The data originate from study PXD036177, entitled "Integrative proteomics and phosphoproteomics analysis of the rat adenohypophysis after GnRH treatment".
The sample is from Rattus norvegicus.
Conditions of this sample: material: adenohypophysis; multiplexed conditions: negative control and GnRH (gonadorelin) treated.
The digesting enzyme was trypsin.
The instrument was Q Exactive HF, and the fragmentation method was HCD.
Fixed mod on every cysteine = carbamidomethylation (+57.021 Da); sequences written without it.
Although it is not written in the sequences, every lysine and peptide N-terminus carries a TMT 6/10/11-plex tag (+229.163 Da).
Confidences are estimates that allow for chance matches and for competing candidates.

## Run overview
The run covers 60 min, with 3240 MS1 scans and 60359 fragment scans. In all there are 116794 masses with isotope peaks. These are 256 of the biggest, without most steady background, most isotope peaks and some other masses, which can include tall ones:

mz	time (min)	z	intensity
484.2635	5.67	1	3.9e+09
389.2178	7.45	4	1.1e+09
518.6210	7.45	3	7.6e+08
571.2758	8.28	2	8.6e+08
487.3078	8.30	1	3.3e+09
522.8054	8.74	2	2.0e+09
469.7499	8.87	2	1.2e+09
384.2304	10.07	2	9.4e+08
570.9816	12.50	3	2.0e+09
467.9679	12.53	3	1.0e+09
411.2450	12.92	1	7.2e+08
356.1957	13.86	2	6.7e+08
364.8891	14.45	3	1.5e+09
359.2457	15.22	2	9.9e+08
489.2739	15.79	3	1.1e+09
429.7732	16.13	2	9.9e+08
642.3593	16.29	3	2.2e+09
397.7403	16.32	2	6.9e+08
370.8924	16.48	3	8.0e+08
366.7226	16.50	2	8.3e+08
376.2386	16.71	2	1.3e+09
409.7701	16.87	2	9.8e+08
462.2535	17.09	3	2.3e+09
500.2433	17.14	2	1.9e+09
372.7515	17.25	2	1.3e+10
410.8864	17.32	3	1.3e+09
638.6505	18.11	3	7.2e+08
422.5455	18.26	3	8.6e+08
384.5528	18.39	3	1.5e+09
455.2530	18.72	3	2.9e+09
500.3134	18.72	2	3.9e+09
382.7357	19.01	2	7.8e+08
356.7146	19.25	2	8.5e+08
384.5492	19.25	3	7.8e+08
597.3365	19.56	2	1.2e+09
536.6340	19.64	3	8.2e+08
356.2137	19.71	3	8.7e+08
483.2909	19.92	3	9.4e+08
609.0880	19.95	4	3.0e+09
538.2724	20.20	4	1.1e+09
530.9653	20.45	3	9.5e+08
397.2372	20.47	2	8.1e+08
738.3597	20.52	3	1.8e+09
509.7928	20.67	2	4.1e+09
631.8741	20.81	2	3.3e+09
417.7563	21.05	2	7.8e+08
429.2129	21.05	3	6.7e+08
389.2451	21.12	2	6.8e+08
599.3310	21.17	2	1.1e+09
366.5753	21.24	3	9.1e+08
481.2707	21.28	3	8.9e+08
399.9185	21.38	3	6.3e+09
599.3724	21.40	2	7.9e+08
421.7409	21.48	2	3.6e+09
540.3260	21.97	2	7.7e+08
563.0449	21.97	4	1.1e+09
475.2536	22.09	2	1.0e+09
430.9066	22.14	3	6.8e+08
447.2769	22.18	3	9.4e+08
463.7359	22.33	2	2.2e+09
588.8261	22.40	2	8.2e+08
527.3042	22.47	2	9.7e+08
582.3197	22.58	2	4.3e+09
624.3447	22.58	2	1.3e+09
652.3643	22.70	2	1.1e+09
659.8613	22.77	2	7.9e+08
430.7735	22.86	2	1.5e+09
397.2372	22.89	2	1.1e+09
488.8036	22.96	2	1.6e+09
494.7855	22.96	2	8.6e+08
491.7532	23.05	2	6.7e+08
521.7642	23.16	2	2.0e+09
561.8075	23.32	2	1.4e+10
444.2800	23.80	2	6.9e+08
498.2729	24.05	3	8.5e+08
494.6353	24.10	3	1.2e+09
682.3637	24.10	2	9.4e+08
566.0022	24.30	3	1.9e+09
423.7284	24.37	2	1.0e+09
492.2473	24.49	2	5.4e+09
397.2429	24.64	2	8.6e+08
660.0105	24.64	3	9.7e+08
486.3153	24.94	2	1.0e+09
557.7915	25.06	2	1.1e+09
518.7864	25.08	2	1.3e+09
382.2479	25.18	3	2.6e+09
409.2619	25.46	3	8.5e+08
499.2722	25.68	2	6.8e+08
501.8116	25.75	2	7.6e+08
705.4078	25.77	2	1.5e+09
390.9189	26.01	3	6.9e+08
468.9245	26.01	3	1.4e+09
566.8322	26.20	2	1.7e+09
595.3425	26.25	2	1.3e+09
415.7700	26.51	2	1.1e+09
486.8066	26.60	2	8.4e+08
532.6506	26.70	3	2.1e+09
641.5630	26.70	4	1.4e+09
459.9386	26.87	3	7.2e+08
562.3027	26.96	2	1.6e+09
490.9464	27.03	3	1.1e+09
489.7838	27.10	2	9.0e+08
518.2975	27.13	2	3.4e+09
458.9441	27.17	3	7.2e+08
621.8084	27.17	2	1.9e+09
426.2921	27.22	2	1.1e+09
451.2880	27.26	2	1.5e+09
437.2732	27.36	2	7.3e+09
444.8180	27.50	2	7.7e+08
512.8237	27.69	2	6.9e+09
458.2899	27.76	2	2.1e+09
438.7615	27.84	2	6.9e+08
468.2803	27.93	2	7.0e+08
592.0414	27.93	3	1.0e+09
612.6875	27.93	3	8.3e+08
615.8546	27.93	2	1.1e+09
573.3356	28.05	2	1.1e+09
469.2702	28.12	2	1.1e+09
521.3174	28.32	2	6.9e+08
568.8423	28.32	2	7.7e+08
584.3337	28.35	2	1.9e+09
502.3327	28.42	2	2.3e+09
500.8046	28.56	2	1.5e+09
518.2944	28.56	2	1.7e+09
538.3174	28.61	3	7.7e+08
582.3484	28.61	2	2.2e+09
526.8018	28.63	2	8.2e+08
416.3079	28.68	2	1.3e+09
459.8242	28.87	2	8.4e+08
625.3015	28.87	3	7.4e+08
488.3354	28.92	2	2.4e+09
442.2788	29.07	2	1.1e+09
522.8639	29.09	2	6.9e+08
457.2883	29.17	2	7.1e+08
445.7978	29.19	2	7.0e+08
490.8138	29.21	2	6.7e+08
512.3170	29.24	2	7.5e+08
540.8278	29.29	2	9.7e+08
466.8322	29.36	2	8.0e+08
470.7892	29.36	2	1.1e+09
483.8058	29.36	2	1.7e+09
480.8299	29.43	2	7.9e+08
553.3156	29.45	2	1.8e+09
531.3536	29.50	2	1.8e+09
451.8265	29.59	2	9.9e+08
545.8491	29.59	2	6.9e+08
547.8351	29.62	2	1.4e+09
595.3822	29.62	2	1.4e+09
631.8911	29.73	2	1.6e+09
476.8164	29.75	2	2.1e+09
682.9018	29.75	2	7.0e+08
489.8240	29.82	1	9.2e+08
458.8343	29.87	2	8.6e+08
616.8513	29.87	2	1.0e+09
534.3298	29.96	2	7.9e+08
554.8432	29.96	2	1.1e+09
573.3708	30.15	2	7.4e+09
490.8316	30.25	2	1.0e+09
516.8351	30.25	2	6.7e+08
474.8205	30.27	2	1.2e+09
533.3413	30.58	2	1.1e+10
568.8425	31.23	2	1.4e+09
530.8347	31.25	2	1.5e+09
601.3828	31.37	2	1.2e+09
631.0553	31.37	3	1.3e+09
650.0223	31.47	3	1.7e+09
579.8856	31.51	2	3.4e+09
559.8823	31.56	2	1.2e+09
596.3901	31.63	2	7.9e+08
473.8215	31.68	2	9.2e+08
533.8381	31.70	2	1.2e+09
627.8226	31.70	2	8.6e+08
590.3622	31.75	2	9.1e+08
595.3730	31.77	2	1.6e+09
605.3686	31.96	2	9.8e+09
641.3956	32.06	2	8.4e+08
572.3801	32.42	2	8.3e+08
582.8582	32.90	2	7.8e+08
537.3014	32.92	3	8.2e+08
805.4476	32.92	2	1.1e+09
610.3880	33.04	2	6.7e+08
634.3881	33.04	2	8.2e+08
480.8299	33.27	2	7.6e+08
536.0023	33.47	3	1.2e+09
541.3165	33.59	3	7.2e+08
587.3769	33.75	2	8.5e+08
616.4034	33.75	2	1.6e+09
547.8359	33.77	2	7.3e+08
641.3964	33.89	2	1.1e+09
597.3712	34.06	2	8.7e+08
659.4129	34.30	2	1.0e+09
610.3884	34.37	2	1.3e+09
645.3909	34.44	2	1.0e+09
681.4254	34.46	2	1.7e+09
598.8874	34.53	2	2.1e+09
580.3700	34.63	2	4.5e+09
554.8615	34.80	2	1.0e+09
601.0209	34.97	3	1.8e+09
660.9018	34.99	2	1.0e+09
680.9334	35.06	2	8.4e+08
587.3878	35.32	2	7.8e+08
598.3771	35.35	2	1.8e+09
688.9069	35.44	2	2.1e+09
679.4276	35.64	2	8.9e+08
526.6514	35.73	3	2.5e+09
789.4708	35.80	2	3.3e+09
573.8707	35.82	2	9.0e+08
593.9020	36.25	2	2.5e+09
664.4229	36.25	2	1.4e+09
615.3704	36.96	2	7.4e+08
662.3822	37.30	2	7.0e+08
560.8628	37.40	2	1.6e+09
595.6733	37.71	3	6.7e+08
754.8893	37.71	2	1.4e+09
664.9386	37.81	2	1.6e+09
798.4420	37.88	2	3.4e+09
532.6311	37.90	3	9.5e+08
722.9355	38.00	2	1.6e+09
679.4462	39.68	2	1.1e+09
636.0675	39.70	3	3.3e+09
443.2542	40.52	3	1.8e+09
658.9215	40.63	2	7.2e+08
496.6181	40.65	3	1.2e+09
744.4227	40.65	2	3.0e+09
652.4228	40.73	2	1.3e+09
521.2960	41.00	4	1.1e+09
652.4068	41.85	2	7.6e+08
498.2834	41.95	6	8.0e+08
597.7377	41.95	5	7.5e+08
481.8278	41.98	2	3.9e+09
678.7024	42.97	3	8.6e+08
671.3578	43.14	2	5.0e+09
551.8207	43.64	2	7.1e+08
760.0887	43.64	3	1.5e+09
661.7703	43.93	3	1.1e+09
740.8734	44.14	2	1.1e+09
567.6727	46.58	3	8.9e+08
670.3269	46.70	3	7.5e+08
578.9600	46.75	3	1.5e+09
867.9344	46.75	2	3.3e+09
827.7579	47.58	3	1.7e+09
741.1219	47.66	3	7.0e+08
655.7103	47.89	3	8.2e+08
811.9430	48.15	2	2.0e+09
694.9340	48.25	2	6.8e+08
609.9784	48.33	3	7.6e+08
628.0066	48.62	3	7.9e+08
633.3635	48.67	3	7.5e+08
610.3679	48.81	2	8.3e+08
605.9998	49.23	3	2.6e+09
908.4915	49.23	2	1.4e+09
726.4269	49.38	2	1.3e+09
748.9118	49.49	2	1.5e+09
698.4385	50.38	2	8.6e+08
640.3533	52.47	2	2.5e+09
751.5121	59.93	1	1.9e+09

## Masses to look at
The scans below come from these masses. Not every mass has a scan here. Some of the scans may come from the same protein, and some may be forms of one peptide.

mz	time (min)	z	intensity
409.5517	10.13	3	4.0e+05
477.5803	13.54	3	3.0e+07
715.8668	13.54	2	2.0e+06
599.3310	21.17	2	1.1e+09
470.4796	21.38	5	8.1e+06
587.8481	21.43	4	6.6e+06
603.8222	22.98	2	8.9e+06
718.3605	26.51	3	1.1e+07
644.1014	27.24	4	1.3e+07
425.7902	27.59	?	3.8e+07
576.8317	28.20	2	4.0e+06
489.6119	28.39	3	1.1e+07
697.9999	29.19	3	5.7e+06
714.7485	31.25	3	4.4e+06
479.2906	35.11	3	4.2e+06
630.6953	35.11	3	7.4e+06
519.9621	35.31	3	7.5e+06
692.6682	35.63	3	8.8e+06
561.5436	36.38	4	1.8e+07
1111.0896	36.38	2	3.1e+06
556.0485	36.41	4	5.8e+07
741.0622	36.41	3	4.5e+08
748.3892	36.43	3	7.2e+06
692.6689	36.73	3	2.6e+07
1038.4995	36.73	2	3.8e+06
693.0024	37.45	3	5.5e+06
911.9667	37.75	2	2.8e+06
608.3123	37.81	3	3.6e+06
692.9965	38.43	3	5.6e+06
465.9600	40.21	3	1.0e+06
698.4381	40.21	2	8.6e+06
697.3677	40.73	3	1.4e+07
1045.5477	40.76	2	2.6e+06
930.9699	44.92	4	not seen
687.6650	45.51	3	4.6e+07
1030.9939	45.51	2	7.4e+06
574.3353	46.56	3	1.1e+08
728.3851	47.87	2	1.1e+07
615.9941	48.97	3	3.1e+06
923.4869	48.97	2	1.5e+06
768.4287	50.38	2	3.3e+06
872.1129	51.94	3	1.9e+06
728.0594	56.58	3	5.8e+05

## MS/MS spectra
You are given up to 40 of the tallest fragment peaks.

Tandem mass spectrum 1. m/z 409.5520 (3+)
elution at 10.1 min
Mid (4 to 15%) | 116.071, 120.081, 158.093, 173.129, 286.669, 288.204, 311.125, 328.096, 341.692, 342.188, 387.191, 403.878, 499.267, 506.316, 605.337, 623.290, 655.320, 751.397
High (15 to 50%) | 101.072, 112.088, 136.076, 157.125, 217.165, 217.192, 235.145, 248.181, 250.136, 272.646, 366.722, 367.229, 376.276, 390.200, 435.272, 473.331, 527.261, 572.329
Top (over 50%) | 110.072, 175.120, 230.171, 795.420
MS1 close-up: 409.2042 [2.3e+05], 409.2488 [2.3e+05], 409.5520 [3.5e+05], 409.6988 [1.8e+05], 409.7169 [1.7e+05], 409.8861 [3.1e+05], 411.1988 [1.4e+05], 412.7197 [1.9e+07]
Assigned peaks: 175.12 -> y1 +R, 288.20 -> y2 +L, 435.27 -> y3 +F, 572.33 -> y4 +H, 286.67 -> y4²⁺, 390.20 -> b1 +C, 527.26 -> b2 +H, 655.32 -> b3 +Q, 158.09 -> y1-NH3, 342.19 -> y5-NH3²⁺, 499.27 -> a2, 403.88 -> precursor-NH3³⁺, 101.07 -> imm Q, 110.07 -> imm H, 112.09 -> imm R-NH3, 120.08 -> imm F, 230.17 -> whole tag
Putative IDs:
1. CHQHFLR [99%]

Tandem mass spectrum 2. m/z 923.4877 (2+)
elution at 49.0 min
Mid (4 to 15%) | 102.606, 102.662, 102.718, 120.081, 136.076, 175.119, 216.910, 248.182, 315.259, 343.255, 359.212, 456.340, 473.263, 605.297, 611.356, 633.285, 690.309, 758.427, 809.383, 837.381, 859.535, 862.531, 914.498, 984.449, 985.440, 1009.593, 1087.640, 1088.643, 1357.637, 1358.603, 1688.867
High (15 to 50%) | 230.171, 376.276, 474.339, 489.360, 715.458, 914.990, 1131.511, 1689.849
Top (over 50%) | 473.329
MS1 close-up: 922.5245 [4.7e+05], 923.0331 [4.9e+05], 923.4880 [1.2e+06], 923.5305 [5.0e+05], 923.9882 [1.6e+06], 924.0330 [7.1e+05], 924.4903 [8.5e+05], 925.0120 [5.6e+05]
Assigned peaks: 376.28 -> y1 +K, 489.36 -> y2 +I, 715.46 -> y4 +PE, 862.53 -> y5 +F, 1009.59 -> y6 +F, 359.21 -> b1 +E, 473.26 -> b2 +N, 633.29 -> b3 +C, 690.31 -> b4 +G, 837.38 -> b5 +F, 984.45 -> b6 +F, 1131.51 -> b7 +F, 605.30 -> a3, 809.38 -> a5, 120.08 -> imm F, 230.17 -> whole tag
Putative IDs:
1. ENCGFFFPEIK [99%]

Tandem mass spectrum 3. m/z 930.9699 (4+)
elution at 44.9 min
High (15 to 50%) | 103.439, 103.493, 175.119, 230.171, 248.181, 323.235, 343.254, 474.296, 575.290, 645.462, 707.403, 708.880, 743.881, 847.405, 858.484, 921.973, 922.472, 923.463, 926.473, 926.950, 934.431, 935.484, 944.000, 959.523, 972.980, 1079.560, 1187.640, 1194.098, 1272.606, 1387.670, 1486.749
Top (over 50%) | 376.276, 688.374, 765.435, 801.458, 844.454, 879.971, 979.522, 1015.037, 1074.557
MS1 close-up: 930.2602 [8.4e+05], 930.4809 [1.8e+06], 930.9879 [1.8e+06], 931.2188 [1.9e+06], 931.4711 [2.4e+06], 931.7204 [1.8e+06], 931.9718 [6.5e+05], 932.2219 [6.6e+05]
Assigned peaks: 376.28 -> y1 +K, 645.46 -> y3 +LR, 323.24 -> y3²⁺, 708.88 -> y9²⁺, 844.45 -> y12²⁺ +GTL, 879.97 -> y13²⁺ +A, 944.00 -> y14²⁺ +Q, 979.52 -> y15²⁺ +A, 1015.04 -> y16²⁺ +A, 1079.56 -> y17²⁺ +E, 1194.10 -> y19²⁺ +ND, 575.29 -> b3 +ESE, 688.37 -> b4 +L, 801.46 -> b5 +L, 858.48 -> b6 +G, 959.52 -> b7 +T, 1074.56 -> b8 +D, 1187.64 -> b9 +L, 935.48 -> y14-NH3²⁺, 926.47 -> precursor-H2O⁴⁺, 230.17 -> whole tag
Putative IDs:
1. ESELLGTDLM(+15.99)NDEAAQAGTLHFNEEDLRK [99%]

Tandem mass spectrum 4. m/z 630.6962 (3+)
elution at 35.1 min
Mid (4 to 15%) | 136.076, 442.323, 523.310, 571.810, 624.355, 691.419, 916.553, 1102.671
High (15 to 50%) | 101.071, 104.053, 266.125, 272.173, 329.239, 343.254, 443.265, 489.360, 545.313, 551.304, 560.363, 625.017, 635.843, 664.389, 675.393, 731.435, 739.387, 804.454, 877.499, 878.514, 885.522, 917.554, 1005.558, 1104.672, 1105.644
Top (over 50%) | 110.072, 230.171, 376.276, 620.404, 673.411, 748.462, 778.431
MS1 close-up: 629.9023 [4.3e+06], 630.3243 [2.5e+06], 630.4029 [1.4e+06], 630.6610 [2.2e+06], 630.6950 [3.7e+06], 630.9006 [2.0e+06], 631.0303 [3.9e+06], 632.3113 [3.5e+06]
Assigned peaks: 376.28 -> y1 +K, 489.36 -> y2 +L, 620.40 -> y3 +M, 748.46 -> y4 +Q, 885.52 -> y5 +H, 443.27 -> y5²⁺, 551.30 -> b3 +YSA, 664.39 -> b4 +L, 778.43 -> b5 +N, 877.50 -> b6 +V, 1005.56 -> b7 +Q, 571.81 -> b8²⁺ +H, 635.84 -> b9²⁺ +Q, 731.44 -> y4-NH3, 523.31 -> a3, 625.02 -> precursor-NH3³⁺, 266.13 -> int(QH), 101.07 -> imm Q, 104.05 -> imm M, 110.07 -> imm H, 136.08 -> imm Y, 230.17 -> whole tag
Putative IDs:
1. YSALNVQHQMLK [99%]

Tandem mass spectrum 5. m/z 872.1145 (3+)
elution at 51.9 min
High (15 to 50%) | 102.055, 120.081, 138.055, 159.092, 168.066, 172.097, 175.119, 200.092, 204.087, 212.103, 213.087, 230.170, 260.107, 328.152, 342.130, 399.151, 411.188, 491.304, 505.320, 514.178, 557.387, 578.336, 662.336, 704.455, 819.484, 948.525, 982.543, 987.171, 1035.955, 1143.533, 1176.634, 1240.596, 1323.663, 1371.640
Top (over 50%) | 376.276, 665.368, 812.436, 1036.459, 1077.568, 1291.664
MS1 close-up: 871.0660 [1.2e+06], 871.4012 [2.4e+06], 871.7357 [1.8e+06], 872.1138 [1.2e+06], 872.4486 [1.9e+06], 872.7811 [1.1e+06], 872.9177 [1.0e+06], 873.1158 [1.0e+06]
Assigned peaks: 376.28 -> y1 +K, 491.30 -> y2 +D, 578.34 -> y3 +S, 665.37 -> y4 +S, 812.44 -> y5 +F, 982.54 -> y7 +GL, 1323.66 -> y10 +PDE, 662.34 -> y10²⁺, 557.39 -> b3 +LTI, 704.46 -> b4 +F, 819.48 -> b5 +D, 948.53 -> b6 +E, 1077.57 -> b7 +E, 1176.63 -> b8 +V, 1291.66 -> b9 +D, 213.09 -> int(DP), 342.13 -> int(PDE), 399.15 -> int(PDEG), 102.06 -> imm E, 120.08 -> imm F, 230.17 -> whole tag
Putative IDs:
1. LTIFDEEVDPDEGLFSSDK [99%]

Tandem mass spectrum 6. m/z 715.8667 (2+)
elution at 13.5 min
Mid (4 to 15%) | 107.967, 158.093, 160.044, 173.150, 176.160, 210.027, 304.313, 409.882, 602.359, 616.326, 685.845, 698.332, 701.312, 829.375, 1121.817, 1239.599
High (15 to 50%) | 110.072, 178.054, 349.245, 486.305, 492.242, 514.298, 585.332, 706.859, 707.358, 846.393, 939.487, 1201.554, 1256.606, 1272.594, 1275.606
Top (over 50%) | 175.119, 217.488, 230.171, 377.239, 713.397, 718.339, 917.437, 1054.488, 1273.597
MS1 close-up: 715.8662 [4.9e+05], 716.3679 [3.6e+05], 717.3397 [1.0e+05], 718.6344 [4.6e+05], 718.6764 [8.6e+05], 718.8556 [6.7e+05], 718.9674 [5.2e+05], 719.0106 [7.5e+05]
Assigned peaks: 175.12 -> y1 +R, 492.24 -> y4 +TSE, 718.34 -> y6 +PE, 846.39 -> y7 +Q, 917.44 -> y8 +A, 1054.49 -> y9 +H, 377.24 -> b1 +F, 514.30 -> b2 +H, 585.33 -> b3 +A, 713.40 -> b4 +Q, 939.49 -> b6 +PE, 1256.61 -> b9 +TSE, 158.09 -> y1-NH3, 701.31 -> y6-NH3, 829.38 -> y7-NH3, 1239.60 -> b9-NH3, 349.25 -> a1, 486.31 -> a2, 706.86 -> precursor-H2O²⁺, 707.36 -> precursor-NH3²⁺, 110.07 -> imm H, 230.17 -> whole tag
Putative IDs:
1. FHAQPETSER [99%]

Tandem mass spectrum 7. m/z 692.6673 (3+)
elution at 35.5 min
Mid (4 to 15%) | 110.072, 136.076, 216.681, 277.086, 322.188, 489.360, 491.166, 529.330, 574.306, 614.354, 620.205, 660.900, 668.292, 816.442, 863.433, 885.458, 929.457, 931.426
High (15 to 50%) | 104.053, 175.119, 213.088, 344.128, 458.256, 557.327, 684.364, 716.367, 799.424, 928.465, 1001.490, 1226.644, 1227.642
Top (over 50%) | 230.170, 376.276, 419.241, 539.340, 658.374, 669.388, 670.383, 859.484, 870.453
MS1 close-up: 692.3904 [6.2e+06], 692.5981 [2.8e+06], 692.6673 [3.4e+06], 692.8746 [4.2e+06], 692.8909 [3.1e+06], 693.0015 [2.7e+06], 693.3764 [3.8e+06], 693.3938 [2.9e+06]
Assigned peaks: 376.28 -> y1 +K, 539.34 -> y2 +Y, 670.38 -> y3 +M, 799.42 -> y4 +E, 928.47 -> y5 +E, 458.26 -> b2 +NN, 557.33 -> b3 +V, 658.37 -> b4 +T, 870.45 -> b6 +PD, 1001.49 -> b7 +M, 529.33 -> a3, 213.09 -> int(PD), 277.09 -> int(M(+15.99)E), 344.13 -> int(PDM), 491.17 -> int(PDMM(+15.99)), 620.21 -> int(PDMM(+15.99)E), 104.05 -> imm M, 136.08 -> imm Y, 230.17 -> whole tag
Putative IDs:
1. NNVTPDMM(+15.99)EEMYK [95%]

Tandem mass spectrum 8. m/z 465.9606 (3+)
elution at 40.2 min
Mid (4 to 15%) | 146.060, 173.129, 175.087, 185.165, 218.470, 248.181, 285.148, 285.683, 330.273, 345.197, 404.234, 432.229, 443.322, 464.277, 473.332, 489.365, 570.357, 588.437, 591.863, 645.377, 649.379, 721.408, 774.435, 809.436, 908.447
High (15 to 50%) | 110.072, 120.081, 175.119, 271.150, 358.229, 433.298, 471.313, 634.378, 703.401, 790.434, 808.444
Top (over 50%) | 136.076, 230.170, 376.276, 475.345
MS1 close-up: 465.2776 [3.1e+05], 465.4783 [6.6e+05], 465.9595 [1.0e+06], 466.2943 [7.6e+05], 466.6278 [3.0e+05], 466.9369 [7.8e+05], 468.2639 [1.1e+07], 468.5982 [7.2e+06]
Assigned peaks: 376.28 -> y1 +K, 475.35 -> y2 +V, 358.23 -> b1 +Q, 471.31 -> b2 +L, 634.38 -> b3 +Y, 721.41 -> b4 +S, 808.44 -> b5 +S, 703.40 -> b4-H2O, 790.43 -> b5-H2O, 443.32 -> a2, 136.08 -> imm Y, 230.17 -> whole tag
Putative IDs:
1. QLYSSLVK [99%]

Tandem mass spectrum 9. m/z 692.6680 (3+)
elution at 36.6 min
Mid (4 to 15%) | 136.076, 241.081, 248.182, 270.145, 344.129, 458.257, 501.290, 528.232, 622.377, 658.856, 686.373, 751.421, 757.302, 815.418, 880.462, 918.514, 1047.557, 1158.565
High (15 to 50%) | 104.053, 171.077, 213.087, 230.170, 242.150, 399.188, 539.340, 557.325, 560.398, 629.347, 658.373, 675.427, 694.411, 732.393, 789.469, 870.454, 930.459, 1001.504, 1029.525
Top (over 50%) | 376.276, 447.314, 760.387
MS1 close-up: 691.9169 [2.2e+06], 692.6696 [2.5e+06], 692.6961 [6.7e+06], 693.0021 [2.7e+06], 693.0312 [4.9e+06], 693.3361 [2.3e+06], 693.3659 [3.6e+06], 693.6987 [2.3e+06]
The same precursor as scan 7. A modification may sit on another residue here, which would move the fragments between the two sites. Shared peaks include that scan's b2, b3, b4, b6, y1 and y2.
Assigned peaks: 376.28 -> y1 +K, 539.34 -> y2 +Y, 686.37 -> y3 +M(+15.99), 815.42 -> y4 +E, 458.26 -> b2 +NN, 557.33 -> b3 +V, 658.37 -> b4 +T, 870.45 -> b6 +PD, 622.38 -> y3-CH4SO, 751.42 -> y4-CH4SO, 880.46 -> y5-CH4SO, 344.13 -> int(PDM), 104.05 -> imm M, 136.08 -> imm Y, 230.17 -> whole tag
Putative IDs:
1. NNVTPDMMEEM(+15.99)YK [99%]
Probable second peptide in the scan: VGDAGM(+15.99)PGVEENDLAK, 3+, precursor 692.70. Ions: 447.31 -> y2, 501.29 -> b3, 560.40 -> y3, 629.35 -> b5, 675.43 -> y4, 789.47 -> y5, 918.51 -> y6, 930.46 -> b8, 1029.53 -> b9, 1047.56 -> y7, 1158.57 -> b10

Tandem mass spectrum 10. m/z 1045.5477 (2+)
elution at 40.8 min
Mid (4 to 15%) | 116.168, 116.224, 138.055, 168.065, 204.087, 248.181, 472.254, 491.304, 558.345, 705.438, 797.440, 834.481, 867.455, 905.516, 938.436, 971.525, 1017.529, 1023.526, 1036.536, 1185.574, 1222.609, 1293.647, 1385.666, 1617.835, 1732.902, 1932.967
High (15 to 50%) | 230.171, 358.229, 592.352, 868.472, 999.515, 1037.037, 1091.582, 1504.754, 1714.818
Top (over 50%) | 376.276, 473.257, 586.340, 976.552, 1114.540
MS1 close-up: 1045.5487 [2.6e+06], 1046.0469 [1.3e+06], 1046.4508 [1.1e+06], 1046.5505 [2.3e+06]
Assigned peaks: 376.28 -> y1 +K, 491.30 -> y2 +D, 592.35 -> y3 +T, 705.44 -> y4 +I, 834.48 -> y5 +E, 905.52 -> y6 +A, 976.55 -> y7 +A, 1091.58 -> y8 +N(+0.98), 1293.65 -> y10 +AM, 1504.75 -> y12 +PN, 1617.84 -> y13 +L, 358.23 -> b1 +Q, 473.26 -> b2 +D, 586.34 -> b3 +L, 797.44 -> b5 +PN, 868.47 -> b6 +A, 999.52 -> b7 +M, 1114.54 -> b8 +N(+0.98), 1185.57 -> b9 +A, 1385.67 -> b11 +AE, 1714.82 -> b14 +ITD, 558.35 -> a3, 971.53 -> a7, 1036.54 -> precursor-H2O²⁺, 1037.04 -> precursor-NH3²⁺, 230.17 -> whole tag
Putative IDs:
1. QDLPNAMN(+0.98)AAEITDK [99%]

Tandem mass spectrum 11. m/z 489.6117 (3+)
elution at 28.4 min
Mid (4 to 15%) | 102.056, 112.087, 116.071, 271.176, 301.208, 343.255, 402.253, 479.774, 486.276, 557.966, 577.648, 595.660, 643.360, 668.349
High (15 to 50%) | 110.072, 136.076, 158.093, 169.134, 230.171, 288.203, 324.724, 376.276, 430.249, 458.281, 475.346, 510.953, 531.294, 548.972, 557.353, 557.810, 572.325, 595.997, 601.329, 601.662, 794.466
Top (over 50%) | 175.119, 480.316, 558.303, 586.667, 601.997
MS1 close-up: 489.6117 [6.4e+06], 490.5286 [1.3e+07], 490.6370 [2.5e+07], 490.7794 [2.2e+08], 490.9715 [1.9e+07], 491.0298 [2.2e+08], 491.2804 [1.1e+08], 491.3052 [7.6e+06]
Assigned peaks: 175.12 -> y1 +R, 288.20 -> y2 +L, 402.25 -> y3 +N, 531.29 -> y4 +E, 668.35 -> y5 +H, 458.28 -> b2 +DL, 557.35 -> b3 +V, 158.09 -> y1-NH3, 271.18 -> y2-NH3, 102.06 -> imm E, 110.07 -> imm H, 112.09 -> imm R-NH3, 230.17 -> whole tag
Putative IDs:
1. DLVIEHENLR [95%]

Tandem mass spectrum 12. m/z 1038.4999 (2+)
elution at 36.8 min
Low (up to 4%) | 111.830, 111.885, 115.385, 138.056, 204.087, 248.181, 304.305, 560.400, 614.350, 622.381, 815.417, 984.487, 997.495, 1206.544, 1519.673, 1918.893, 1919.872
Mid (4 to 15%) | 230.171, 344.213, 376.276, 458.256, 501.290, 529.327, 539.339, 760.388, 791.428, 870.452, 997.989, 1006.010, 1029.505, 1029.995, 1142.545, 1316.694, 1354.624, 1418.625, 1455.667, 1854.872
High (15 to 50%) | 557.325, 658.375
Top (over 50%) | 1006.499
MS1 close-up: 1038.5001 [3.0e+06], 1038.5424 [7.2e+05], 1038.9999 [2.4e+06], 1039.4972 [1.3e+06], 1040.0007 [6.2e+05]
The same neutral mass as scan 9, in a different charge state and at about the same time. Recurring here: that scan's b2, b3, b4, b6, y1, y2 and y4.
Assigned peaks: 376.28 -> y1 +K, 539.34 -> y2 +Y, 815.42 -> y4 +EM(+15.99), 1206.54 -> y7 +MME, 1418.63 -> y9 +PD, 1519.67 -> y10 +T, 344.21 -> b1 +N, 458.26 -> b2 +N, 557.33 -> b3 +V, 658.38 -> b4 +T, 870.45 -> b6 +PD, 622.38 -> y3-CH4SO, 1142.55 -> y7-CH4SO, 1354.62 -> y9-CH4SO, 1455.67 -> y10-CH4SO, 529.33 -> a3, 1006.50 -> precursor-CH4SO²⁺, 230.17 -> whole tag
Putative IDs:
1. NNVTPDMMEEM(+15.99)YK [90%]

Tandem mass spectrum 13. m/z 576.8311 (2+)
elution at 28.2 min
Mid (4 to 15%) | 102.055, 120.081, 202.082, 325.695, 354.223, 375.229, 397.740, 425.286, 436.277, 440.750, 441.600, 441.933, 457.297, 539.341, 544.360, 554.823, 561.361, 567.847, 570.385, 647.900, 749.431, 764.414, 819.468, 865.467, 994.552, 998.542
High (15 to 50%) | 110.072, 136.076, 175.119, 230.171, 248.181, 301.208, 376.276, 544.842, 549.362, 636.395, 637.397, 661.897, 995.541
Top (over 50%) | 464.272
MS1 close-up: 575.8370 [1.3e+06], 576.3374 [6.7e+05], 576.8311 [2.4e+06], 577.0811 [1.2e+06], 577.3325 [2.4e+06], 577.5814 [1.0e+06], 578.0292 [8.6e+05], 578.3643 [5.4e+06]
Assigned peaks: 175.12 -> y1 +R, 457.30 -> b3 +GGI, 764.41 -> b6 +SGY, 865.47 -> b7 +T, 136.08 -> imm Y, 230.17 -> whole tag
Putative IDs:
1. GGISGYTLR [60%]

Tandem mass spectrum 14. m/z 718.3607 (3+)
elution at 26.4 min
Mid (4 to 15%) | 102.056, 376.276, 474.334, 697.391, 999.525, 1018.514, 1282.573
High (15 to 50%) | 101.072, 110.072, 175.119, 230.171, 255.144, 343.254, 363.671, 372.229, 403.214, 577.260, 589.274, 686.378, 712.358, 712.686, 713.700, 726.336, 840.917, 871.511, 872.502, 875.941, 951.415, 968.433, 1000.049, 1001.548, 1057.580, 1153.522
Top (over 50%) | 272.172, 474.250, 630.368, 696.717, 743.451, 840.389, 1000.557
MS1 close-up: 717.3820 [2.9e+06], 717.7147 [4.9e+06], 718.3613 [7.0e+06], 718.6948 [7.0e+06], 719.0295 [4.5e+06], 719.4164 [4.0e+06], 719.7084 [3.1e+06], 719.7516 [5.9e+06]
Assigned peaks: 175.12 -> y1 +R, 272.17 -> y2 +P, 403.21 -> y3 +M, 474.25 -> y4 +A, 589.27 -> y5 +D, 726.34 -> y6 +H, 363.67 -> y6²⁺, 840.39 -> y7 +N, 968.43 -> y8 +Q, 1153.52 -> y10 +GQ, 577.26 -> y10²⁺, 1282.57 -> y11 +E, 343.25 -> b1 +L, 630.37 -> b4 +TGE, 743.45 -> b5 +L, 871.51 -> b6 +Q, 1000.56 -> b7 +E, 1057.58 -> b8 +G, 875.94 -> b14²⁺, 255.14 -> y2-NH3, 951.42 -> y8-NH3, 712.36 -> precursor-H2O³⁺, 712.69 -> precursor-NH3³⁺, 101.07 -> imm Q, 102.06 -> imm E, 110.07 -> imm H, 230.17 -> whole tag
Putative IDs:
1. LTGELQEGQQNHDAMPR [99%]

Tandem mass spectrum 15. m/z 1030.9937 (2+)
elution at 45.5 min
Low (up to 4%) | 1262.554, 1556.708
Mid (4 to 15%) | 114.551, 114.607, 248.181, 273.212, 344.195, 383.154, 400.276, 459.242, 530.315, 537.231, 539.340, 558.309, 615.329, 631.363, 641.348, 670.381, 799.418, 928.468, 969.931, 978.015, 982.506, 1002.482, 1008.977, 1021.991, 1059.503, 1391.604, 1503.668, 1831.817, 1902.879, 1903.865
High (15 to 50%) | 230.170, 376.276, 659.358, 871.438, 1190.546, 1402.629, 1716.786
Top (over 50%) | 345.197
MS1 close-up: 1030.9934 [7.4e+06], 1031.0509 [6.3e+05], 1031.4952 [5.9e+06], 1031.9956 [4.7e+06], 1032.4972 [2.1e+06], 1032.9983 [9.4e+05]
Relative to scan 7, the neutral mass is about 15.01 Da lighter. The peaks in common include scan 7's y1, y2, y3, y4 and y5.
Assigned peaks: 376.28 -> y1 +K, 539.34 -> y2 +Y, 670.38 -> y3 +M, 799.42 -> y4 +E, 928.47 -> y5 +E, 1059.50 -> y6 +M, 1190.55 -> y7 +M, 1402.63 -> y9 +PD, 1503.67 -> y10 +T, 1716.79 -> y12 +NV, 345.20 -> b1 +N(+0.98), 459.24 -> b2 +N, 558.31 -> b3 +V, 659.36 -> b4 +T, 871.44 -> b6 +PD, 1002.48 -> b7 +M, 1262.55 -> b9 +ME, 1391.60 -> b10 +E, 641.35 -> b4-H2O, 530.32 -> a3, 631.36 -> a4, 1021.99 -> precursor-H2O²⁺, 230.17 -> whole tag
Putative IDs:
1. N(+0.98)NVTPDMMEEMYK [99%]

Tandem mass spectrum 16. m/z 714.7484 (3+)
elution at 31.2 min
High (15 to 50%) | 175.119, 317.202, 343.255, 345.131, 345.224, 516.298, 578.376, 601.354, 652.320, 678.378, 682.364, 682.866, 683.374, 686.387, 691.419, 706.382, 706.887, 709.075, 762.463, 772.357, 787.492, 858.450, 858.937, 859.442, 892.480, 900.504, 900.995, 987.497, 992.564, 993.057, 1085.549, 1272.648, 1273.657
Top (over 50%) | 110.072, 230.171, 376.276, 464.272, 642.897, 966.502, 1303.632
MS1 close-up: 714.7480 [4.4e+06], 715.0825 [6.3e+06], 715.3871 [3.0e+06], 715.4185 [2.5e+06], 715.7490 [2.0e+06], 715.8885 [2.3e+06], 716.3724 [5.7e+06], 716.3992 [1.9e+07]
Assigned peaks: 376.28 -> y1 +K, 787.49 -> y6, 578.38 -> y9²⁺ +LVR, 642.90 -> y10²⁺ +E, 900.50 -> y15²⁺, 343.26 -> b1 +L, 858.45 -> b6, 987.50 -> b7 +E, 678.38 -> b10²⁺ +LVR, 709.08 -> precursor-NH3³⁺, 230.17 -> whole tag
Putative IDs:
1. LQQSGDELVRPGASVK [90%]

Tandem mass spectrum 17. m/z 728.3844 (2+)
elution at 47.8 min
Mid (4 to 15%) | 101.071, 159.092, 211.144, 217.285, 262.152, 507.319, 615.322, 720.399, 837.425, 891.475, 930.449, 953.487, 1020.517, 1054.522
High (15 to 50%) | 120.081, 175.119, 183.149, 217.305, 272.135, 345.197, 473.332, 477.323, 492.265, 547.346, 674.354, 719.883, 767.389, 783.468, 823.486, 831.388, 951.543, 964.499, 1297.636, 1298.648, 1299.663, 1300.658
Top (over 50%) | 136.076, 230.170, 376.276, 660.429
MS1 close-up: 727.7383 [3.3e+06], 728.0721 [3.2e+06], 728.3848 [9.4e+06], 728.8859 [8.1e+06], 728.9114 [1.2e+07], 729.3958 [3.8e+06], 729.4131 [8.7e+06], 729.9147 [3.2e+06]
Assigned peaks: 175.12 -> y1 +R, 964.50 -> y7, 492.27 -> b2 +FD, 767.39 -> b4 +QF, 1054.52 -> b6 +WT, 272.14 -> y2-NH3, 101.07 -> imm Q, 120.08 -> imm F, 159.09 -> imm W, 230.17 -> whole tag
Putative IDs:
1. FDQFWTINR [99%]

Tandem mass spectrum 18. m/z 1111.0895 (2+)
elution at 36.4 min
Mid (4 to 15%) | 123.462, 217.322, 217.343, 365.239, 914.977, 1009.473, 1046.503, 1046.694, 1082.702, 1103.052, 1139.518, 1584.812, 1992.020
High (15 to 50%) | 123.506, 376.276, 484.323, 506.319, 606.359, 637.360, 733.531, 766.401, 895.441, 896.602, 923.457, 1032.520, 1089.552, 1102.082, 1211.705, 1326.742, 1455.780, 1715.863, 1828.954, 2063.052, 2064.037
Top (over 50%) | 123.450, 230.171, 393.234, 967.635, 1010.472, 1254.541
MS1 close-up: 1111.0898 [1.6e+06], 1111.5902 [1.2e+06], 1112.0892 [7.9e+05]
Assigned peaks: 376.28 -> y1 +K, 733.53 -> y2 +K, 896.60 -> y3 +Y, 967.64 -> y4 +A, 1211.71 -> y6 +ED, 606.36 -> y6²⁺, 1326.74 -> y7 +D, 1455.78 -> y8 +E, 1584.81 -> y9 +E, 1715.86 -> y10 +M, 1828.95 -> y11 +L, 914.98 -> y11²⁺, 393.23 -> b1 +Y, 506.32 -> b2 +L, 637.36 -> b3 +M, 766.40 -> b4 +E, 895.44 -> b5 +E, 1010.47 -> b6 +D, 1139.52 -> b7 +E, 1254.54 -> b8 +D, 923.46 -> b11²⁺ +AYK, 365.24 -> a1, 1102.08 -> precursor-H2O²⁺, 230.17 -> whole tag
Putative IDs:
1. YLMEEDEDAYKK [99%]

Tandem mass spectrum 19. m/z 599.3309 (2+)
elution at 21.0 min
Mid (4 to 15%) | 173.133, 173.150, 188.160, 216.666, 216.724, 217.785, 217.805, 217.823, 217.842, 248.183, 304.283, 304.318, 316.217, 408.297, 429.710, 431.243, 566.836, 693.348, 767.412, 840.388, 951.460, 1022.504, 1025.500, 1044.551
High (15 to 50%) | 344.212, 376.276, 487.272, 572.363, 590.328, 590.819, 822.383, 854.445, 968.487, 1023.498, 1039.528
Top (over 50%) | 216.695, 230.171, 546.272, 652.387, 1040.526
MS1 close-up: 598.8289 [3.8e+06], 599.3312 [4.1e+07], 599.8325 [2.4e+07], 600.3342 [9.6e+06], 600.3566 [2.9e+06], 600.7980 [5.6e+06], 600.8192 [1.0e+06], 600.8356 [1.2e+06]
Assigned peaks: 652.39 -> y5, 767.41 -> y6 +D, 854.45 -> y7 +S, 344.21 -> b1 +N, 431.24 -> b2 +S, 546.27 -> b3 +D, 316.22 -> a1, 590.33 -> precursor-H2O²⁺, 590.82 -> precursor-NH3²⁺, 230.17 -> whole tag
Putative IDs:
1. NSDLNIHR [30%]

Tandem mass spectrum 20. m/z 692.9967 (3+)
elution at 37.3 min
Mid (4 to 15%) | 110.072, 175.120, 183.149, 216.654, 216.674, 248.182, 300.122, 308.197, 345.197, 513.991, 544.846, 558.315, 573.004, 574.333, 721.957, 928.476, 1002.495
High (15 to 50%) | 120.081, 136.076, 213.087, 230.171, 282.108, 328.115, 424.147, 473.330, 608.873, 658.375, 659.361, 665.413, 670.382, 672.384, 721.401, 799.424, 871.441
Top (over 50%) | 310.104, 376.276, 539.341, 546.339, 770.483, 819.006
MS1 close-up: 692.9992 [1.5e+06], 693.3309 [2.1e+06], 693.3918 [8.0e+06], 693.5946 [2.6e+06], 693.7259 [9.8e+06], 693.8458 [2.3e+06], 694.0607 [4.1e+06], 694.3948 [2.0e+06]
Against scan 12, the neutral mass is about 0.98 Da heavier. The peaks in common include scan 12's y1 and y2. Moved by the same mass: scan 12's b1 to 345.20, b3 to 558.32, b4 to 659.36, b6 to 871.44.
Assigned peaks: 376.28 -> y1 +K, 539.34 -> y2 +Y, 670.38 -> y3 +M, 799.42 -> y4 +E, 928.48 -> y5 +E, 345.20 -> b1 +N(+0.98), 558.32 -> b3 +NV, 659.36 -> b4 +T, 871.44 -> b6 +PD, 1002.50 -> b7 +M, 136.08 -> imm Y, 230.17 -> whole tag
Putative IDs:
1. N(+0.98)NVTPDMM(+15.99)EEMYK [80%]
2. N(+0.98)NVTPDM(+15.99)MEEMYK [10%]
Localization is not certain.

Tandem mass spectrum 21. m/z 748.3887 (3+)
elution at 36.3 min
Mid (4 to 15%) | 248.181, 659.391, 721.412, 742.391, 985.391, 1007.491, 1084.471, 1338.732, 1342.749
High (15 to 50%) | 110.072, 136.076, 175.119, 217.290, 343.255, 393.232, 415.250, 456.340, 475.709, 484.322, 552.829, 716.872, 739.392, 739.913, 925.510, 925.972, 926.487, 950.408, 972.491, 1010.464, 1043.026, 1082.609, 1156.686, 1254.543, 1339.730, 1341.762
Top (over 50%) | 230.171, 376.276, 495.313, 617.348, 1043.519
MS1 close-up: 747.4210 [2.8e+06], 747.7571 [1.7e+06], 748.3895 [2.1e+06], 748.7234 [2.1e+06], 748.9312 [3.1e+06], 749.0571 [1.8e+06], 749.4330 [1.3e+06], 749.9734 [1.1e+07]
Compared with scan 18, the neutral mass is about 21.98 Da heavier. The peaks in common include that scan's b1, b6 and y1. Shifted by that mass, divided by the ion's charge: scan 18's y6²⁺ to 617.35, y11²⁺ to 925.97.
Assigned peaks: 376.28 -> y1 +K, 484.32 -> y4²⁺ +AYK, 552.83 -> y5²⁺ +D(+21.98), 617.35 -> y6²⁺ +E, 739.39 -> y8²⁺ +ED, 925.97 -> y11²⁺ +LME, 393.23 -> b1 +Y, 1010.46 -> b6, 742.39 -> precursor-H2O³⁺, 136.08 -> imm Y, 230.17 -> whole tag
Putative IDs:
1. YLMEEDEDAYKK with a sodium ion in place of a proton (+21.982 Da) (unlocalised) [90%]

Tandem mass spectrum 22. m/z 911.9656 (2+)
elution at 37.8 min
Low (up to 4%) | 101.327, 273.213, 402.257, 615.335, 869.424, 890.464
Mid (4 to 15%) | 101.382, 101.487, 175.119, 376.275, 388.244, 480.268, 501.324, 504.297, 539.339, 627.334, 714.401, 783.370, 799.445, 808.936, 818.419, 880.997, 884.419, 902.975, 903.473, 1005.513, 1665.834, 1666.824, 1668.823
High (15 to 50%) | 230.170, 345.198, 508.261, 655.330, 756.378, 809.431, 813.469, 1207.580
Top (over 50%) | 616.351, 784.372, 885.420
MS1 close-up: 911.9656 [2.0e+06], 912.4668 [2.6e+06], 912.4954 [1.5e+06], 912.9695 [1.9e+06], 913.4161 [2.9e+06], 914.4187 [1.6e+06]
Assigned peaks: 175.12 -> y1 +R, 504.30 -> y4 +VMV, 818.42 -> y7 +GQE, 1207.58 -> y10 +PYE, 388.24 -> b2 +GT, 501.32 -> b3 +L, 616.35 -> b4 +D, 1005.51 -> b7 +PYE, 615.34 -> y5-H2O, 230.17 -> whole tag
Putative IDs:
1. GTLDPYEGQEVMVR [90%]

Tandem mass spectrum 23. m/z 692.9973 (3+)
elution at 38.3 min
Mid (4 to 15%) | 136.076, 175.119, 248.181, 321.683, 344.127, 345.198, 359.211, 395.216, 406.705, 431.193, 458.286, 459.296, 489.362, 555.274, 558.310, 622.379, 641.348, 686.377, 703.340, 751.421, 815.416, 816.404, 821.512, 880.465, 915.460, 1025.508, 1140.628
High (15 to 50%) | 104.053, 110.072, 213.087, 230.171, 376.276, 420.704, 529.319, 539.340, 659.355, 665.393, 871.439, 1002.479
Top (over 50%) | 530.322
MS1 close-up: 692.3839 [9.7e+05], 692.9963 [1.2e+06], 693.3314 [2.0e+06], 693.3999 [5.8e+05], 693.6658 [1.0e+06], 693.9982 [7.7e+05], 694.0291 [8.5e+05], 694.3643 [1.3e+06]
Relative to scan 12, this peptide measures about 0.98 Da heavier. The peaks in common include scan 12's y1, y2 and y4. Shifted by that mass: that scan's b1 to 345.20, b3 to 558.31, b4 to 659.36, b6 to 871.44.
Assigned peaks: 376.28 -> y1 +K, 539.34 -> y2 +Y, 686.38 -> y3 +M(+15.99), 815.42 -> y4 +E, 345.20 -> b1 +N(+0.98), 558.31 -> b3 +NV, 659.36 -> b4 +T, 871.44 -> b6 +PD, 1002.48 -> b7 +M, 622.38 -> y3-CH4SO, 751.42 -> y4-CH4SO, 880.47 -> y5-CH4SO, 641.35 -> b4-H2O, 213.09 -> int(PD), 344.13 -> int(PDM), 104.05 -> imm M, 136.08 -> imm Y, 230.17 -> whole tag
Putative IDs:
1. N(+0.98)NVTPDMMEEM(+15.99)YK [95%]

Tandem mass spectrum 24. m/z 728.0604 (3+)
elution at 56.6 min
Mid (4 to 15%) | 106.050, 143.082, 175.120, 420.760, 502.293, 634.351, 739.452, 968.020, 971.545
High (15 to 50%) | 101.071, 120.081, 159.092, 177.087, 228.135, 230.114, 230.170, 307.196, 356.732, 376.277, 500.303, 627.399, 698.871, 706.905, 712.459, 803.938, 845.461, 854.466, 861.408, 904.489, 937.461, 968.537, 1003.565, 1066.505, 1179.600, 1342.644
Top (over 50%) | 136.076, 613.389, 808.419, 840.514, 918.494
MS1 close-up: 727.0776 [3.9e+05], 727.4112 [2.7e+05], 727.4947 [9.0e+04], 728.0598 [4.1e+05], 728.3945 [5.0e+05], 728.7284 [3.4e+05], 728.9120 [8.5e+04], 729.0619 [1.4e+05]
Assigned peaks: none
Putative IDs: unidentified

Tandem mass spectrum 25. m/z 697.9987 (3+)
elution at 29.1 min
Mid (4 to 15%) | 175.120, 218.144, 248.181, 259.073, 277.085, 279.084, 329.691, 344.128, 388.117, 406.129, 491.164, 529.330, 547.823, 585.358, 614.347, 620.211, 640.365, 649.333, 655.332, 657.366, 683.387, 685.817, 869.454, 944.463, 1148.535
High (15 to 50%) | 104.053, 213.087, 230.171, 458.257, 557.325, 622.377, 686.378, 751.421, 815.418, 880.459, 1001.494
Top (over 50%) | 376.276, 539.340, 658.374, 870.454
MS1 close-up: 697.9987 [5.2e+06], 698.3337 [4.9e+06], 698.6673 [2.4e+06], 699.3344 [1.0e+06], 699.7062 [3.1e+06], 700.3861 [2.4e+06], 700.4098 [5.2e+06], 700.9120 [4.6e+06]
Against scan 12, this peptide measures about 15.99 Da heavier. Shared peaks include scan 12's b2, b3, b4, b6, y1, y2 and y4.
Assigned peaks: 376.28 -> y1 +K, 539.34 -> y2 +Y, 686.38 -> y3 +M(+15.99), 815.42 -> y4 +E, 944.46 -> y5 +E, 458.26 -> b2 +NN, 557.33 -> b3 +V, 658.37 -> b4 +T, 870.45 -> b6 +PD, 1001.49 -> b7 +M, 1148.54 -> b8 +M(+15.99), 622.38 -> y3-CH4SO, 751.42 -> y4-CH4SO, 880.46 -> y5-CH4SO, 640.37 -> b4-H2O, 529.33 -> a3, 213.09 -> int(PD), 259.07 -> int(M(+15.99)E-H2O), 277.09 -> int(M(+15.99)E), 279.08 -> int(MM(+15.99)), 344.13 -> int(PDM), 388.12 -> int(M(+15.99)EE-H2O), 406.13 -> int(M(+15.99)EE), 491.16 -> int(PDMM(+15.99)), 620.21 -> int(PDMM(+15.99)E), 104.05 -> imm M, 230.17 -> whole tag
Putative IDs:
1. NNVTPDMM(+15.99)EEM(+15.99)YK [98%]

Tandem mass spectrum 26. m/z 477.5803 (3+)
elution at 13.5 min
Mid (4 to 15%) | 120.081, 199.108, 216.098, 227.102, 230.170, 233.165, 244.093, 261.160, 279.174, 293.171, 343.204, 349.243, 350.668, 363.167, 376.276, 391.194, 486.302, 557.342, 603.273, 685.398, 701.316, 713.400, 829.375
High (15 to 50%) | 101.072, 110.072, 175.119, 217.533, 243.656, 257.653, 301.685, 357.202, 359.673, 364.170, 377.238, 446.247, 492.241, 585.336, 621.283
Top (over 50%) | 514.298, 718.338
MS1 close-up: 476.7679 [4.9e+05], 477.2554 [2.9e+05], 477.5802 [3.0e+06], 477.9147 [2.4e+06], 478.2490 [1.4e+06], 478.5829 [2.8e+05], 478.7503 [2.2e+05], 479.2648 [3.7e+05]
Same neutral mass as scan 6, in a different charge state and at about the same time. The peaks in common include scan 6's b1, b2, b3, b4, y1, y4 and y6.
Assigned peaks: 175.12 -> y1 +R, 391.19 -> y3 +SE, 492.24 -> y4 +T, 621.28 -> y5 +E, 718.34 -> y6 +P, 359.67 -> y6²⁺, 377.24 -> b1 +F, 514.30 -> b2 +H, 257.65 -> b2²⁺, 585.34 -> b3 +A, 293.17 -> b3²⁺, 713.40 -> b4 +Q, 357.20 -> b4²⁺, 603.27 -> y5-H2O, 701.32 -> y6-NH3, 350.67 -> y6-H2O²⁺, 829.38 -> y7-NH3, 349.24 -> a1, 486.30 -> a2, 557.34 -> a3, 685.40 -> a4, 199.11 -> int(PE-CO), 227.10 -> int(PE), 101.07 -> imm Q, 110.07 -> imm H, 120.08 -> imm F, 230.17 -> whole tag
Putative IDs:
1. FHAQPETSER [99%]

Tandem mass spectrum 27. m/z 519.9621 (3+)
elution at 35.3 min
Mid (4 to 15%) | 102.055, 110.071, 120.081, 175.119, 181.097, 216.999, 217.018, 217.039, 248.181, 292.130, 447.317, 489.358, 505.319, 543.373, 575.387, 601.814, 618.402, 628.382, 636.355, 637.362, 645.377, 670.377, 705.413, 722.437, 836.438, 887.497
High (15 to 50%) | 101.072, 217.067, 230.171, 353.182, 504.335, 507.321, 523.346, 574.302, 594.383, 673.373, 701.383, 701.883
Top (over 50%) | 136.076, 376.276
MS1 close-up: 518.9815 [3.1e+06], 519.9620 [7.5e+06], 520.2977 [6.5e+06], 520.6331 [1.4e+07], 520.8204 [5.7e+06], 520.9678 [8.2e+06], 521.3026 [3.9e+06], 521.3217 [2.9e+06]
Assigned peaks: 376.28 -> y1 +K, 523.35 -> y2 +F, 594.38 -> y3 +A, 722.44 -> y4 +Q, 574.30 -> b3 +ESQ, 673.37 -> b4 +V, 836.44 -> b5 +Y, 705.41 -> y4-NH3, 645.38 -> a4, 292.13 -> int(YQ), 101.07 -> imm Q, 102.06 -> imm E, 120.08 -> imm F, 136.08 -> imm Y, 230.17 -> whole tag
Putative IDs:
1. ESQVYQAFK [99%]

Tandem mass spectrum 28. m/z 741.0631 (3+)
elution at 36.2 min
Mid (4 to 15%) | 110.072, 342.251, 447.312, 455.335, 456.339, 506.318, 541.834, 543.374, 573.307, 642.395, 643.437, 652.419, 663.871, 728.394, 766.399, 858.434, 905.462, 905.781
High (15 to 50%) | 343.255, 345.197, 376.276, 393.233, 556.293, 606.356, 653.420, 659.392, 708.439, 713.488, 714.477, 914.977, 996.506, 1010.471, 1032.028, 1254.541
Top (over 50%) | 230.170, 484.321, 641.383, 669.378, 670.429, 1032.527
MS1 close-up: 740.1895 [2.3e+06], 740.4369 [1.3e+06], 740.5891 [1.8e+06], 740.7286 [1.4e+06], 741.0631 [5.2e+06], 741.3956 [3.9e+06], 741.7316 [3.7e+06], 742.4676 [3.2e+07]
Same neutral mass as scan 18, at another charge and at about the same time. Recurring here: scan 18's b1, b2, b4, b6, b8, y1, y6²⁺ and y11²⁺.
Assigned peaks: 376.28 -> y1 +K, 484.32 -> y4²⁺ +AYK, 541.83 -> y5²⁺ +D, 606.36 -> y6²⁺ +E, 663.87 -> y7²⁺ +D, 728.39 -> y8²⁺ +E, 858.43 -> y10²⁺ +ME, 914.98 -> y11²⁺ +L, 393.23 -> b1 +Y, 506.32 -> b2 +L, 766.40 -> b4 +ME, 1010.47 -> b6 +ED, 1254.54 -> b8 +ED, 230.17 -> whole tag
Putative IDs:
1. YLMEEDEDAYKK [99%]

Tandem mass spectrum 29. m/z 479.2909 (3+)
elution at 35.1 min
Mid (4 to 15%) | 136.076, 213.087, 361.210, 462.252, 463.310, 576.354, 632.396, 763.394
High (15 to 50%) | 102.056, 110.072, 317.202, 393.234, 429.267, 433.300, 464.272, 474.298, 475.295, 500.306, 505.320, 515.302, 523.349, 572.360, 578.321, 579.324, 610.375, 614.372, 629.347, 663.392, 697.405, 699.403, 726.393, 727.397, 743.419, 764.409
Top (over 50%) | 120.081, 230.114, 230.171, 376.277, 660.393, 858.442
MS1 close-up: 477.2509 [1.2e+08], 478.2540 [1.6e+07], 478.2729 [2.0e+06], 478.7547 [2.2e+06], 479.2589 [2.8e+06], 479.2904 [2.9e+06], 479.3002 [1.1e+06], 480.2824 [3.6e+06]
Assigned peaks: 376.28 -> y1 +K, 505.32 -> y2 +E, 663.39 -> y4 +GT, 361.21 -> b1 +M, 474.30 -> b2 +I, 660.39 -> b4 +SV, 429.27 -> y6-H2O²⁺, 102.06 -> imm E, 230.17 -> whole tag
Putative IDs:
1. MISVLGTEK [99%]
Probable second peptide in the scan: AQAELSSFK, 3+, precursor 480.28. Ions: 500.31 -> b3, 523.35 -> y2, 610.38 -> y3, 629.35 -> b4, 697.41 -> y4

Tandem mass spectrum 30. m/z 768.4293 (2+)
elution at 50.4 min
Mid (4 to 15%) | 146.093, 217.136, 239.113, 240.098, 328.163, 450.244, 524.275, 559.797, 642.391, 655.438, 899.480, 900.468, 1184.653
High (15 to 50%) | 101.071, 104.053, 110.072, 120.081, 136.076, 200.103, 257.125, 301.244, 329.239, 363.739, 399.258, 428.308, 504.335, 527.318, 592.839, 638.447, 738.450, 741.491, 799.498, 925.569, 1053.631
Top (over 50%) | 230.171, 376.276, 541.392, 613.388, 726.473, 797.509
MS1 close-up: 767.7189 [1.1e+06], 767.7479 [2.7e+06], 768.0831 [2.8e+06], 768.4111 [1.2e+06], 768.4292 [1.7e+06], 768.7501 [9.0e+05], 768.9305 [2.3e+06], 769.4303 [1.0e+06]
Assigned peaks: 329.24 -> b1 +V, 428.31 -> b2 +V, 613.39 -> b4 +GQ, 726.47 -> b5 +L, 797.51 -> b6 +A, 925.57 -> b7 +Q, 1053.63 -> b8 +Q, 301.24 -> a1, 328.16 -> int(AQQ), 101.07 -> imm Q, 104.05 -> imm M, 136.08 -> imm Y, 230.17 -> whole tag
Putative IDs:
1. VVGQLAQQMIGY [99%]

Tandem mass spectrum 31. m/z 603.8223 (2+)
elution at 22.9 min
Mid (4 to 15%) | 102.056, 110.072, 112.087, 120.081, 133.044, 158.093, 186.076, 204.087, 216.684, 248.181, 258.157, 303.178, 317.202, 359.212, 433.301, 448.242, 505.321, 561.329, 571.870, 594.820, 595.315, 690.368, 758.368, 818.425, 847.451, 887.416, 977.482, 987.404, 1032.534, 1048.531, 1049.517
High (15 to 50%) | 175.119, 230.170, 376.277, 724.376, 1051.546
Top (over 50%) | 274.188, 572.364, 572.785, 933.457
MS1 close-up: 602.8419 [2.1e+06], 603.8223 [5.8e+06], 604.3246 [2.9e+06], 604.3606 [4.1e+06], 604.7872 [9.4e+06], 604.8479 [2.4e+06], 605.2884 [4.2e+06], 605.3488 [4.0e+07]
Assigned peaks: 175.12 -> y1 +R, 274.19 -> y2 +V, 317.20 -> b1 +S, 448.24 -> b2 +M, 561.33 -> b3 +I, 690.37 -> b4 +E, 818.43 -> b5 +Q, 933.46 -> b6 +D, 1032.53 -> b7 +V, 158.09 -> y1-NH3, 594.82 -> precursor-H2O²⁺, 595.32 -> precursor-NH3²⁺, 102.06 -> imm E, 112.09 -> imm R-NH3, 230.17 -> whole tag
Putative IDs:
1. SMIEQDVR [99%]

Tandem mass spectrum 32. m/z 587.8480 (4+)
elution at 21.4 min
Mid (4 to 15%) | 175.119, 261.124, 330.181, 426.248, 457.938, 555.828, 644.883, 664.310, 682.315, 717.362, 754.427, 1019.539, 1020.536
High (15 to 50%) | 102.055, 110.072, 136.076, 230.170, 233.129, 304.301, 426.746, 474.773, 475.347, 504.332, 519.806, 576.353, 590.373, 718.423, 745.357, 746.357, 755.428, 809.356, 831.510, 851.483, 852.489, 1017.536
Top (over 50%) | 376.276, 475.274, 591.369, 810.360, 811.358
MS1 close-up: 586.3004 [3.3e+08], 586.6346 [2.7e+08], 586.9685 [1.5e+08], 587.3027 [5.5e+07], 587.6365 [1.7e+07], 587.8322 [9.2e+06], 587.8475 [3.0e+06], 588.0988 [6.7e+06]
Assigned peaks: 376.28 -> y1 +K, 475.35 -> y2 +V, 590.37 -> y3 +D, 718.42 -> y4 +Q, 831.51 -> y5 +L, 519.81 -> b5²⁺, 576.35 -> b6²⁺ +I, 644.88 -> b7²⁺ +H, 110.07 -> imm H, 230.17 -> whole tag
Putative IDs:
1. KAHQDIHTQLQDVK [99%]
Probable second peptide in the scan: M(+15.99)DSTEPPYSQK, 3+, precursor 586.30. Ions: 504.33 -> y2, 591.37 -> y3, 754.43 -> y4, 809.36 -> b5, 851.48 -> y5

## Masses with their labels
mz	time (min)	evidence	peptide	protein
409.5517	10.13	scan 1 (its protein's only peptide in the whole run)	CHQHFLR	Zfp827 (rests on one peptide)
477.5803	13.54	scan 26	FHAQPETSER	a variant or close relative of Pde4dip
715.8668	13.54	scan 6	FHAQPETSER	a variant or close relative of Pde4dip
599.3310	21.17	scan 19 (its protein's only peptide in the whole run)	NSDLNIHR (only a guess)	Znf235-ps1, if the peptide is right (rests on one peptide)
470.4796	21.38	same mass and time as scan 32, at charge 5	KAHQDIHTQLQDVK	Golim4
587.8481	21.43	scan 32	KAHQDIHTQLQDVK	Golim4
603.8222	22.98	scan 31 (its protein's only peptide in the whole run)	SMIEQDVR	Tbc1d5 (rests on one peptide)
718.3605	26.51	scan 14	LTGELQEGQQNHDAMPR	Golim4
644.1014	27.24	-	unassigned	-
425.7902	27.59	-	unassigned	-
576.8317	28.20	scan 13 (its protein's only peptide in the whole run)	GGISGYTLR (uncertain)	F11, if the peptide is right (rests on one peptide)
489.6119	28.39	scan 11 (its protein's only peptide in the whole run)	DLVIEHENLR	Gcc2 (rests on one peptide)
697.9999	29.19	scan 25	NNVTPDMM(+15.99)EEM(+15.99)YK	Rpl5
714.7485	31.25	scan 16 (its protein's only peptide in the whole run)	LQQSGDELVRPGASVK	Ig-like domain-containing protein (A0ABK0LPY2) (rests on one peptide)
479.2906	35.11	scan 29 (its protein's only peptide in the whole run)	MISVLGTEK	Casq2 (rests on one peptide)
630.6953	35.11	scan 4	YSALNVQHQMLK	Golim4
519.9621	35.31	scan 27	ESQVYQAFK	Suclg2
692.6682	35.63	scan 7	NNVTPDMM(+15.99)EEMYK	Rpl5
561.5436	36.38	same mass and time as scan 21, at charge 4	YLMEEDEDAYKK and a sodium ion in place of a proton (+21.982 Da), position not fixed by the fragments	Rpl5
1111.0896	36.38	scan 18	YLMEEDEDAYKK	Rpl5
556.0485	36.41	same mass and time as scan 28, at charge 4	YLMEEDEDAYKK	Rpl5
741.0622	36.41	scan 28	YLMEEDEDAYKK	Rpl5
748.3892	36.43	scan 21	YLMEEDEDAYKK + a sodium ion in place of a proton (+21.982 Da) (site open)	Rpl5
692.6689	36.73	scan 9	NNVTPDMMEEM(+15.99)YK	Rpl5
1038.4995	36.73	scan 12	NNVTPDMMEEM(+15.99)YK	Rpl5
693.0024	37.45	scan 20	N(+0.98)NVTPDMM(+15.99)EEMYK (site uncertain)	Rpl5
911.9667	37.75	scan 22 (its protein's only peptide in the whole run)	GTLDPYEGQEVMVR	Pafah2 (rests on one peptide)
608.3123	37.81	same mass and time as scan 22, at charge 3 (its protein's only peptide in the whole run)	GTLDPYEGQEVMVR	Pafah2 (rests on one peptide)
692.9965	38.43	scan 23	N(+0.98)NVTPDMMEEM(+15.99)YK	Rpl5
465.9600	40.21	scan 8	QLYSSLVK	Pde4dip
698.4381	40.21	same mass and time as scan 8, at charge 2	QLYSSLVK	Pde4dip
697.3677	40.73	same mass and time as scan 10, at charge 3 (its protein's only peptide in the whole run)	QDLPNAMN(+0.98)AAEITDK	Arf1 (or a close relative) (rests on one peptide)
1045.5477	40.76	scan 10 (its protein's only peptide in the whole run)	QDLPNAMN(+0.98)AAEITDK	Arf1 (or a close relative) (rests on one peptide)
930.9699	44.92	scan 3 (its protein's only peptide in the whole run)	ESELLGTDLM(+15.99)NDEAAQAGTLHFNEEDLRK	Pdyn (rests on one peptide)
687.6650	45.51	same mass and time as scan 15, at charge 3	N(+0.98)NVTPDMMEEMYK	Rpl5
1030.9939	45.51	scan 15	N(+0.98)NVTPDMMEEMYK	Rpl5
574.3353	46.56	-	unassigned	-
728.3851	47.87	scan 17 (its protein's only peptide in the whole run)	FDQFWTINR	Atg5 (rests on one peptide)
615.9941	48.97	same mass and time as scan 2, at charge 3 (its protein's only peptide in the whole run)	ENCGFFFPEIK	Nt5dc1 (rests on one peptide)
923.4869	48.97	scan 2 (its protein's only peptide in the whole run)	ENCGFFFPEIK	Nt5dc1 (rests on one peptide)
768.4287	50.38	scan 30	VVGQLAQQMIGY	Suclg2
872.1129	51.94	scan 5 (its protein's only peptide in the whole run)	LTIFDEEVDPDEGLFSSDK	HCLS1-binding protein 3 (A6HAL7) (rests on one peptide)
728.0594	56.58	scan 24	unassigned	-

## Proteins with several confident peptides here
- Scans 4, 14 and 32: 3 peptides of Golgi integral membrane protein 4 (Golim4, Q5BJK8). These scans cover residues 111-122, 187-200 and 248-264 of its 653 residues.
- Scans 6, 8 and 26: 2 peptides of Myomegalin (Pde4dip, Q9WUJ3) or of its close relatives.
- Scans 7, 9, 12, 15, 18, 20, 21, 23, 25 and 28: 2 peptides of Large ribosomal subunit protein uL18 (Rpl5, P09895). These scans cover residues 210-221 and 229-241 of its 297 residues.
- Scans 27 and 30: 2 peptides of Succinate--CoA ligase [GDP-forming] subunit beta, mitochondrial (Suclg2, A0A8I6AHY6). These scans cover residues 122-133 and 349-357 of its 442 residues.